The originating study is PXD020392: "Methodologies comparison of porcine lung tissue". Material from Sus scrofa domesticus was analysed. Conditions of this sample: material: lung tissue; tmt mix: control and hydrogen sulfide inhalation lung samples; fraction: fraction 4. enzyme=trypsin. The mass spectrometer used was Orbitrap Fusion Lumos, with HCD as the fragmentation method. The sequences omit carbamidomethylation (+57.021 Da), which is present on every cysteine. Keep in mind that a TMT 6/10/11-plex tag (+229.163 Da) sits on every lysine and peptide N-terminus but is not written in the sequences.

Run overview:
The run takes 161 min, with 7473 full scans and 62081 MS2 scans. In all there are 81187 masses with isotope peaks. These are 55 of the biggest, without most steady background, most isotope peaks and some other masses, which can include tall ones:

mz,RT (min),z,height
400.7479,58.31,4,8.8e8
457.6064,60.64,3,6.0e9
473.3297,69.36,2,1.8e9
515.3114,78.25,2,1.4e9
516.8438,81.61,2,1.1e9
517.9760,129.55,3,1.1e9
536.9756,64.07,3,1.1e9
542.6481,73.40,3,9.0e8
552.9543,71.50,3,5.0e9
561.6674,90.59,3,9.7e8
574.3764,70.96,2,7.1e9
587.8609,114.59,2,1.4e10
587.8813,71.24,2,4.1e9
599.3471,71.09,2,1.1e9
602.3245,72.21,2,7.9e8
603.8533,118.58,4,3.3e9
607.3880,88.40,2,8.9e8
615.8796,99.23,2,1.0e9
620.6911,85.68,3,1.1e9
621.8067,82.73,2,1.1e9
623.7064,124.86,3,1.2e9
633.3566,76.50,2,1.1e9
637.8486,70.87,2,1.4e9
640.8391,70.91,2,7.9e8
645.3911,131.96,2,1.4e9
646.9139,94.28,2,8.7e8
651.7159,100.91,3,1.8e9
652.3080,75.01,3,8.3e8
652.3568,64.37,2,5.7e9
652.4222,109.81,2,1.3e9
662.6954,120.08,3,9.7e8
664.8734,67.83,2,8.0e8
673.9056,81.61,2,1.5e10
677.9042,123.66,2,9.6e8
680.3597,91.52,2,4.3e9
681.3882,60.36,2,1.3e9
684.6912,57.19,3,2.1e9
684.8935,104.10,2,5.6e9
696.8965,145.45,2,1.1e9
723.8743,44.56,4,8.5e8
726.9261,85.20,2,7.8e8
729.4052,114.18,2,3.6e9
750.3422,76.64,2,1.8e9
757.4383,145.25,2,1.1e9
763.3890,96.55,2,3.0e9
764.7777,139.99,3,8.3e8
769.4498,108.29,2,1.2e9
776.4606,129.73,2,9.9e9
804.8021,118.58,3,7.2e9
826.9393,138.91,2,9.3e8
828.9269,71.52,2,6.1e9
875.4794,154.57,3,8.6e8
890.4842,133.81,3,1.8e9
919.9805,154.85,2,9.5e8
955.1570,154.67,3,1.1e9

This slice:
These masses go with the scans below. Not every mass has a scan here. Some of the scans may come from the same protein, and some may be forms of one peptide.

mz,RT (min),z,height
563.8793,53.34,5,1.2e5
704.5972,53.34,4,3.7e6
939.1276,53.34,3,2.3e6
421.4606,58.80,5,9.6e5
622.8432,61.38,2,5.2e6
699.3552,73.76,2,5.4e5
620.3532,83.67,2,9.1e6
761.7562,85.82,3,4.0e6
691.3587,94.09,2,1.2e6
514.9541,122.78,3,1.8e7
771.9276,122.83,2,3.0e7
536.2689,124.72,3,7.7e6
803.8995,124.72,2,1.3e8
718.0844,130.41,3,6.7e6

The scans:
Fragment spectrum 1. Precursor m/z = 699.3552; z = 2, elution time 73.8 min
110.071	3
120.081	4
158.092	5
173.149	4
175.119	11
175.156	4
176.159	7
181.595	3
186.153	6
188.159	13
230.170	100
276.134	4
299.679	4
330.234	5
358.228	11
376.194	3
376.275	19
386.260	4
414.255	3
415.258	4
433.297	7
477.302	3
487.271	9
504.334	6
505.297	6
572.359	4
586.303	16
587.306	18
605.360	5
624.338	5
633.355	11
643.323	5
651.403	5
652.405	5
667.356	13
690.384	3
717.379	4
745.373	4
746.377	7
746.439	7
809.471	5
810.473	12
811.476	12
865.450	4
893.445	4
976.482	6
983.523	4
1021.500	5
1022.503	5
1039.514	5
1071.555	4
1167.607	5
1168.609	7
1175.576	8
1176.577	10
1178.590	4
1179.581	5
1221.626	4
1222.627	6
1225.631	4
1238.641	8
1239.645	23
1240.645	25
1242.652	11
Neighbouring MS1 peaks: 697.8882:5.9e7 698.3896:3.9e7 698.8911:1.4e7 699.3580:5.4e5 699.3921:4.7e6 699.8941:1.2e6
Assignment: QFQLM(+15.99)ENSR
Confidence in the match: 90%
Protein: PALM2-AKAP2 fusion (PALM2AKAP2, A0A8D0S1X6)
Explained peaks:
230.17 → cleaved tag
667.36 → parent-CH4SO++
633.36 → b3+
175.12 → y1+
358.23 → b1+
746.44 → b4+
505.30 → b2+
976.48 → y8-CH4SO+
330.23 → a1+
158.09 → y1-NH3+
605.36 → a3+
120.08 → imm(F)
376.19 → y3+
477.30 → a2+

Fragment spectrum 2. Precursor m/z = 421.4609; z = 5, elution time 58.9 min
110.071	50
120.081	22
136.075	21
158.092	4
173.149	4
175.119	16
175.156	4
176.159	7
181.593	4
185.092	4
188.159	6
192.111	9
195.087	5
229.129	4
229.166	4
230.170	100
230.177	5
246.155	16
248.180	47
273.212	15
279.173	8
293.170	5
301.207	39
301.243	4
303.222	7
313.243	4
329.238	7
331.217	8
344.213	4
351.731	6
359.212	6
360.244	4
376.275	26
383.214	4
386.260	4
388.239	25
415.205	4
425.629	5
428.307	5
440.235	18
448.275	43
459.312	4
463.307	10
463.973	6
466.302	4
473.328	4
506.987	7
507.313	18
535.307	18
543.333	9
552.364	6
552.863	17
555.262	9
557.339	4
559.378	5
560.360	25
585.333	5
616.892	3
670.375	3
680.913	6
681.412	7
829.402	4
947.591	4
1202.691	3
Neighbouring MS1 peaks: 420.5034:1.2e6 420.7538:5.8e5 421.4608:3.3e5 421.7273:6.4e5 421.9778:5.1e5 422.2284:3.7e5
Assignment: AFHEDKKPSK
Confidence in the match: 99%
Protein: PALM2-AKAP2 fusion (PALM2AKAP2, A0A8D0S1X6)
Explained peaks:
230.17 → cleaved tag
110.07 → imm(H)
448.28 → b2+
301.21 → b1+
376.28 → y1+
560.36 → y3+
120.08 → imm(F)
273.21 → a1+
463.31 → y2+
543.33 → y3-NH3+
506.99 → y7+++
463.97 → y6+++
585.33 → b3+
425.63 → y5+++
293.17 → b3++
415.21 → b5++
459.31 → y4++
557.34 → a3+
829.40 → b5+

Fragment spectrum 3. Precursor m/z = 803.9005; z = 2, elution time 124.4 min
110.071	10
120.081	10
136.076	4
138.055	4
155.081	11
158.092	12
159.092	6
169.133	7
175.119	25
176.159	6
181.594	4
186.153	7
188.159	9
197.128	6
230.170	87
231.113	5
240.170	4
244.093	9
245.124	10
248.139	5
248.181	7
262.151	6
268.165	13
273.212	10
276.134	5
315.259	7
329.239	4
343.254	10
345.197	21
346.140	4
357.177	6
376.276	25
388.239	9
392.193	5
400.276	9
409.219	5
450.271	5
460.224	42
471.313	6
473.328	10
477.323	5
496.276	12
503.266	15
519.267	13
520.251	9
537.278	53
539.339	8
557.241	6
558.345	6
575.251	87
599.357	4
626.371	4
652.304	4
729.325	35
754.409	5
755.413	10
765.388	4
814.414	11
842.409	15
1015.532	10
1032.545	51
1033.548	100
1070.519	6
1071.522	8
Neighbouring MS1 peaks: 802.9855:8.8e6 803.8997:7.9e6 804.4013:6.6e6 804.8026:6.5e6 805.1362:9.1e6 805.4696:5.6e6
Assignment: DDDPGILDQFSR
Confidence in the match: 99%
Protein: PALM2-AKAP2 fusion (PALM2AKAP2, A0A8D0S1X6)
Explained peaks:
575.25 → b3+
230.17 → cleaved tag
537.28 → y4+
1032.55 → y9+
460.22 → b2+
729.33 → b5+
175.12 → y1+
345.20 → b1+
842.41 → b6+
268.17 → int. PGI
519.27 → y4-H2O+
158.09 → y1-NH3+
496.28 → int. PGILD
814.41 → a6+
155.08 → int. PG
245.12 → y2-NH3+
120.08 → imm(F)
244.09 → int. DQ
520.25 → y4-NH3+
1071.52 → b8+ iso1
1070.52 → b8+
557.24 → b3-H2O+
357.18 → int. LDQ
262.15 → y2+
248.14 → int. QF-CO
392.19 → y3-NH3+
409.22 → y3+
276.13 → int. QF
652.30 → y5+
765.39 → y6+

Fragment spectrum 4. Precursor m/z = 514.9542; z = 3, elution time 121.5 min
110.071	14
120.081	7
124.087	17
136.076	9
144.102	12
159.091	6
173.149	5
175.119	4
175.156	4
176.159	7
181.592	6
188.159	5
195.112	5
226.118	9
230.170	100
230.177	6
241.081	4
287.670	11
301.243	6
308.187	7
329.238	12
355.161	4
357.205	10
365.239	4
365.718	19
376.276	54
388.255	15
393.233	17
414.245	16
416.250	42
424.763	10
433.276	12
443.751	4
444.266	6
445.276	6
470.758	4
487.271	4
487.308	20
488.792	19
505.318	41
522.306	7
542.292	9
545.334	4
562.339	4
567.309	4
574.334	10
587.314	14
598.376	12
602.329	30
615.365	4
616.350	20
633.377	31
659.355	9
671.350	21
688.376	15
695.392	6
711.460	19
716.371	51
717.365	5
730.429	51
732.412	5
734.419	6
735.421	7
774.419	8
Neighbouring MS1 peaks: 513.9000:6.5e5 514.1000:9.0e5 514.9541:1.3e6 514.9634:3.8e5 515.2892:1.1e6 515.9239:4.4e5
Assignment: WWNPPQEK
Confidence in the match: 99%
Protein: PALM2-AKAP2 fusion (PALM2AKAP2, A0A8D0S1X6)
Explained peaks:
230.17 → cleaved tag
376.28 → y1+
730.43 → y4+
716.37 → b3+
416.25 → b1+
505.32 → y2+
633.38 → y3+
602.33 → b2+
616.35 → y3-NH3+
487.31 → y2-H2O+
365.72 → y4++
414.25 → y5++
388.26 → a1+
688.38 → a3+
574.33 → a2+
357.21 → y4-NH3++
226.12 → int. PQ
308.19 → y3-H2O++
159.09 → imm(W)
195.11 → int. PP
615.37 → y3-H2O+
355.16 → int. PQE

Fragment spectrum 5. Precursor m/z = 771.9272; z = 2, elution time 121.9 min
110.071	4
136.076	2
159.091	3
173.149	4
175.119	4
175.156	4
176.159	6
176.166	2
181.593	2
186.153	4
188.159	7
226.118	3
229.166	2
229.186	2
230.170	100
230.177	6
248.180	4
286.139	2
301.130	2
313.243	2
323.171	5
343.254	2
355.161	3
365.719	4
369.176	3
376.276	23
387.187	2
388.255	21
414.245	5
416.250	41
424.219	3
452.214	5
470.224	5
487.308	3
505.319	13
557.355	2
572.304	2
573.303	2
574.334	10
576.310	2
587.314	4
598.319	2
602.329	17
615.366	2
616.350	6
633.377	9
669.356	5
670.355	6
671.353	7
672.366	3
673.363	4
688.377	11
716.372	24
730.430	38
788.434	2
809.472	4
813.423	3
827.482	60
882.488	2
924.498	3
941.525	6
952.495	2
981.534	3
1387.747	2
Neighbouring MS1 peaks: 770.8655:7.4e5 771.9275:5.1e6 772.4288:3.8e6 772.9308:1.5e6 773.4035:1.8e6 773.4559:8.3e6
The same neutral mass as scan 4, in a different charge state and at about the same time. The peaks in common include that scan's b2+, b3+, y1+, y2+, y3+, y4+, y4++ and y5++.
Assignment: WWNPPQEK
Confidence in the match: 99%
Protein: PALM2-AKAP2 fusion (PALM2AKAP2, A0A8D0S1X6)
Explained peaks:
230.17 → cleaved tag
827.48 → y5+
416.25 → b1+
730.43 → y4+
716.37 → b3+
376.28 → y1+
388.26 → a1+
602.33 → b2+
505.32 → y2+
688.38 → a3+
574.33 → a2+
633.38 → y3+
616.35 → y3-NH3+
941.53 → y6+
414.25 → y5++
452.21 → int. PPQE
323.17 → int. PPQ
809.47 → y5-H2O+
365.72 → y4++
226.12 → int. PQ
159.09 → imm(W)
924.50 → y6-NH3+
813.42 → b4+
355.16 → int. PQE
487.31 → y2-H2O+
301.13 → int. WN
615.37 → y3-H2O+

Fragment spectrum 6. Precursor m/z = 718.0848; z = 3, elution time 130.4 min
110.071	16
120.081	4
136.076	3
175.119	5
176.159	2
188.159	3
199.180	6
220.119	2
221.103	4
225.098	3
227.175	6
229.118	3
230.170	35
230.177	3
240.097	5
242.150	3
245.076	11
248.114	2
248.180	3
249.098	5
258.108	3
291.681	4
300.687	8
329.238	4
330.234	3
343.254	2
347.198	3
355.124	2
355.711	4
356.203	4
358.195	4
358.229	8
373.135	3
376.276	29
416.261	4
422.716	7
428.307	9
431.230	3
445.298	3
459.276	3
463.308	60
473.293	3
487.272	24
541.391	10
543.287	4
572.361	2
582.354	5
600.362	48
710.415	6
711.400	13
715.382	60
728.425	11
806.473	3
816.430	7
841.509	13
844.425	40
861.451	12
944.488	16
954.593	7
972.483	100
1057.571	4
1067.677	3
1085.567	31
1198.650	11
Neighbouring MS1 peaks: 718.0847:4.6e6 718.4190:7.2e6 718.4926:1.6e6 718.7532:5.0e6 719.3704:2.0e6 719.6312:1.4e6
Assignment: QELDEQILLLQHSK
Confidence in the match: 99%
Protein: PALM2-AKAP2 fusion (PALM2AKAP2, A0A8D0S1X6)
Explained peaks:
972.48 → b6+
715.38 → b4+
463.31 → y2+
844.43 → b5+
230.17 → cleaved tag
1085.57 → b7+
376.28 → y1+
487.27 → b2+
944.49 → a6+
110.07 → imm(H)
711.40 → y4-NH3+
841.51 → y5+
1198.65 → b8+
245.08 → int. DE
728.43 → y4+
358.23 → b1+
300.69 → y3++
816.43 → a5+
954.59 → y6+
710.42 → y4-H2O+
227.18 → int. IL
199.18 → int. IL-CO
240.10 → int. EQ-H2O
582.35 → y3-H2O+
1057.57 → a7+
356.20 → y4-NH3++
355.71 → y4-H2O++
291.68 → y3-H2O++
1067.68 → y7+
445.30 → y2-H2O+
225.10 → int. HS
258.11 → int. EQ
459.28 → a2+
229.12 → int. LD
242.15 → int. QI
373.14 → int. DEQ
330.23 → a1+
355.12 → int. DEQ-H2O
572.36 → a3+

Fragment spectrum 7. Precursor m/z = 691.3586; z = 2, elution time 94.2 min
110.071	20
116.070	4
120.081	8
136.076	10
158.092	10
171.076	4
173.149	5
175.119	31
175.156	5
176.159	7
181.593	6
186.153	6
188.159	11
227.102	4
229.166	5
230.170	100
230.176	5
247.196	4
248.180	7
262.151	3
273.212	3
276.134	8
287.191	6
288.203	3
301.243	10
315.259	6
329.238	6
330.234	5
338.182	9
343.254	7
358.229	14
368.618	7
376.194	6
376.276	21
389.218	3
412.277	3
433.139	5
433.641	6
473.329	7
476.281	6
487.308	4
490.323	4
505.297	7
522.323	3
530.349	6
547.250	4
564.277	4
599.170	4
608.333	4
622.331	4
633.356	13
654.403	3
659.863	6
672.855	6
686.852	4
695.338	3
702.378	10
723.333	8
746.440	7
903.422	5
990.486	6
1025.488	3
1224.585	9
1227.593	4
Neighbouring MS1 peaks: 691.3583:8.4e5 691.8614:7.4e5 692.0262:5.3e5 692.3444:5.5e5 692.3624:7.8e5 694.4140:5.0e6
Against scan 1, this peptide measures about 15.99 Da lighter. Shared peaks include that scan's b1+, b2+, b3+, b4+, y1+ and y3+.
Assignment: QFQLMENSR
Confidence in the match: 99%
Protein: PALM2-AKAP2 fusion (PALM2AKAP2, A0A8D0S1X6)
Explained peaks:
230.17 → cleaved tag
175.12 → y1+
358.23 → b1+
633.36 → b3+
158.09 → y1-NH3+
120.08 → imm(F)
505.30 → b2+
746.44 → b4+
376.19 → y3+
330.23 → a1+
262.15 → y2+

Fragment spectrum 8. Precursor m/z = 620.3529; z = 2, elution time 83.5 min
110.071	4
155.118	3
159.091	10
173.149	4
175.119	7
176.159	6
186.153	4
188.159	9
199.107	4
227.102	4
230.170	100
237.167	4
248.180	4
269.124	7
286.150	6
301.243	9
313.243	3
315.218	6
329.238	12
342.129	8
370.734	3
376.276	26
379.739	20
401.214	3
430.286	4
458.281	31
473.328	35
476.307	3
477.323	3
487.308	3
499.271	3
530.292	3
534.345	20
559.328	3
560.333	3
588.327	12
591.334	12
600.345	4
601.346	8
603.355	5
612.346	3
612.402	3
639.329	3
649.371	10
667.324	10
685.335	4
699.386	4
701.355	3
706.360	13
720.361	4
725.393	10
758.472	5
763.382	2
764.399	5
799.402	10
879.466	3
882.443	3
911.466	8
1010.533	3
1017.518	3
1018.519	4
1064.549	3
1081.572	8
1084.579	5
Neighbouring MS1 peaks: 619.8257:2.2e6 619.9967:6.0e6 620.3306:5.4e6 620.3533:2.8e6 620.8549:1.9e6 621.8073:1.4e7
Assignment: VFDDGTK
Confidence in the match: 99%
Protein: PALM2-AKAP2 fusion (PALM2AKAP2, A0A8D0S1X6)
Explained peaks:
230.17 → cleaved tag
376.28 → y1+
534.35 → y3+
706.36 → b4+
591.33 → b3+
329.24 → b1+
649.37 → y4+
301.24 → a1+
911.47 → y6+
764.40 → y5+
476.31 → b2+
477.32 → y2+
763.38 → b5+

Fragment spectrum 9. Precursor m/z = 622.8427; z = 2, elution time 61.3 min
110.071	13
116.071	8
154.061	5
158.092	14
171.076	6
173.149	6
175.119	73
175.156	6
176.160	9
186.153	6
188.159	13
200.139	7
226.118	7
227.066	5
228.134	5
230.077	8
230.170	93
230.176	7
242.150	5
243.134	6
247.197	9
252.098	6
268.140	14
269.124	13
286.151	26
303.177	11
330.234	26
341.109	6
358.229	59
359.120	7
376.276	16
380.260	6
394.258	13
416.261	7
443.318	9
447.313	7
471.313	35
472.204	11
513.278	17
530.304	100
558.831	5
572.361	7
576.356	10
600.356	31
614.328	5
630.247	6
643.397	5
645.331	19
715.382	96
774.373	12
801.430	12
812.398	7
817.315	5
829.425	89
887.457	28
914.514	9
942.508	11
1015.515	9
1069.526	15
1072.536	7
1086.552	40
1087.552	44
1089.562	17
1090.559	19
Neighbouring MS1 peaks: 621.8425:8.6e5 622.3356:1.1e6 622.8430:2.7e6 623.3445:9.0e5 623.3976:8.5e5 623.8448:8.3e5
Assignment: QLEDNIQR
Confidence in the match: 99%
Protein: PALM2-AKAP2 fusion (PALM2AKAP2, A0A8D0S1X6)
Explained peaks:
530.30 → y4+
715.38 → b4+
230.17 → cleaved tag
829.43 → b5+
175.12 → y1+
358.23 → b1+
471.31 → b2+
600.36 → b3+
887.46 → y7+
330.23 → a1+
286.15 → y2-NH3+
645.33 → y5+
513.28 → y4-NH3+
158.09 → y1-NH3+
774.37 → y6+
801.43 → a5+
472.20 → int. LEDN
303.18 → y2+
942.51 → b6+
914.51 → a6+
443.32 → a2+
230.08 → int. DN
359.12 → int. EDN
416.26 → y3+
572.36 → a3+
812.40 → b5-NH3+
200.14 → int. NI-CO
243.13 → int. LE
341.11 → int. EDN-H2O
228.13 → int. NI
242.15 → int. IQ
614.33 → parent-NH3++

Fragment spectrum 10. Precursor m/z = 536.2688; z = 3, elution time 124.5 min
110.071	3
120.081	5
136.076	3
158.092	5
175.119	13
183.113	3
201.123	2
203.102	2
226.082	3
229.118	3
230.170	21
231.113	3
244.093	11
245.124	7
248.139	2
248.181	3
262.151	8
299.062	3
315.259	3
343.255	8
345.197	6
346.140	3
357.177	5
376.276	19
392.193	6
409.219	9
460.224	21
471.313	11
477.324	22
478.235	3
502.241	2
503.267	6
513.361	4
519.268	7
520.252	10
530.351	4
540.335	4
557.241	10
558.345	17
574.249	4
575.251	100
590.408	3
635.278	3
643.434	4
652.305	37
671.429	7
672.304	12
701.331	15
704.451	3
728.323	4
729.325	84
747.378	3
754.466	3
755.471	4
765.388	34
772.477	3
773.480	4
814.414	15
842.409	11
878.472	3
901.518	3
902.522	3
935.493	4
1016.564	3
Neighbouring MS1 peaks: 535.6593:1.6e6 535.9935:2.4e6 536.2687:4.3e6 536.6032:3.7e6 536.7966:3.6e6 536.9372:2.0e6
The same neutral mass as scan 3, in a different charge state and at about the same time. Shared peaks include scan 3's b3+, b5+, b6+, y1+, y2+, y3+, y5+ and y6+.
Assignment: DDDPGILDQFSR
Confidence in the match: 99%
Protein: PALM2-AKAP2 fusion (PALM2AKAP2, A0A8D0S1X6)
Explained peaks:
575.25 → b3+
729.33 → b5+
652.31 → y5+
765.39 → y6+
460.22 → b2+
230.17 → cleaved tag
701.33 → a5+
814.41 → a6+
175.12 → y1+
672.30 → b4+
244.09 → int. DQ
842.41 → b6+
557.24 → b3-H2O+
520.25 → y4-NH3+
409.22 → y3+
262.15 → y2+
245.12 → y2-NH3+
519.27 → y4-H2O+
392.19 → y3-NH3+
345.20 → b1+
357.18 → int. LDQ
158.09 → y1-NH3+
120.08 → imm(F)
935.49 → y8+
878.47 → y7+
635.28 → y5-NH3+
229.12 → int. LD
747.38 → y6-H2O+
201.12 → int. LD-CO
Probably mixed in: LQSLTENLTK, 3+, precursor 535.66. Ions: y1+ 376.28, b2+ 471.31, y2+ 477.32, b3+ 558.35, y3+ 590.41, b4+ 671.43, y4+ 704.45, b5+ 772.48, b6+ 901.52

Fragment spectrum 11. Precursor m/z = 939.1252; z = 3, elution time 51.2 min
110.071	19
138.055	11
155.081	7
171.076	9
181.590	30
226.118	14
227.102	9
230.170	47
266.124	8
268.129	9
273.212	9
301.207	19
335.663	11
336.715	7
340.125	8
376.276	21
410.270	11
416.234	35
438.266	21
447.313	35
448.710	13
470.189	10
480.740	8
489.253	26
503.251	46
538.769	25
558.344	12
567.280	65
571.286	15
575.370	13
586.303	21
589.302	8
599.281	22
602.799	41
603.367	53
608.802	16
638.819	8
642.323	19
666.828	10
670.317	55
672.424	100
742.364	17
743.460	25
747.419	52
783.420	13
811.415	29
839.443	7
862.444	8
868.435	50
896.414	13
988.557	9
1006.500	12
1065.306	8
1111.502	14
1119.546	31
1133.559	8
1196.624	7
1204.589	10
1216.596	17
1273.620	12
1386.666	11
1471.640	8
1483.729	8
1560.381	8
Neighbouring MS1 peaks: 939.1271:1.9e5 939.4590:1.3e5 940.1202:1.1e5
Assignment: AHCAPESQSSGEGGGGQGSTAPQAK isolated at M+1
Confidence in the match: 90%
Protein: PALM2-AKAP2 fusion (PALM2AKAP2, A0A8D0S1X6)
Explained peaks:
672.42 → y4+
230.17 → cleaved tag
447.31 → y2+
743.46 → y5+
599.28 → b9++
438.27 → b2+
376.28 → y1+
301.21 → b1+
110.07 → imm(H)
575.37 → y3+
558.34 → y3-NH3+
410.27 → a2+
988.56 → y8+
273.21 → a1+
336.72 → y4++

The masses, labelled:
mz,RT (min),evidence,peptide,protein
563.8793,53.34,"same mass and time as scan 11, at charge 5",AHCAPESQSSGEGGGGQGSTAPQAK isolated at M+1,PALM2AKAP2
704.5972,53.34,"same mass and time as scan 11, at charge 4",AHCAPESQSSGEGGGGQGSTAPQAK isolated at M+1,PALM2AKAP2
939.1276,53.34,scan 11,AHCAPESQSSGEGGGGQGSTAPQAK isolated at M+1,PALM2AKAP2
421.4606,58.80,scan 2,AFHEDKKPSK,PALM2AKAP2
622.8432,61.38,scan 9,QLEDNIQR,PALM2AKAP2
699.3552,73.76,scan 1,QFQLM(+15.99)ENSR,PALM2AKAP2
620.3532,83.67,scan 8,VFDDGTK,PALM2AKAP2
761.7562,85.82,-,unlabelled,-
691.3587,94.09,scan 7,QFQLMENSR,PALM2AKAP2
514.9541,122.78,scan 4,WWNPPQEK,PALM2AKAP2
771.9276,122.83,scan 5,WWNPPQEK,PALM2AKAP2
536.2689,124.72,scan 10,DDDPGILDQFSR,PALM2AKAP2
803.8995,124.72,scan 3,DDDPGILDQFSR,PALM2AKAP2
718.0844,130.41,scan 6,QELDEQILLLQHSK,PALM2AKAP2

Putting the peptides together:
- Scans 1, 2, 3, 4, 5, 6, 7, 8, 9, 10 and 11: 8 peptides of PALM2-AKAP2 fusion (PALM2AKAP2, A0A8D0S1X6). These scans cover residues 31-44, 81-88, 205-211, 648-657, 706-713, 796-804, 858-882 and 917-928 of its 1343 residues.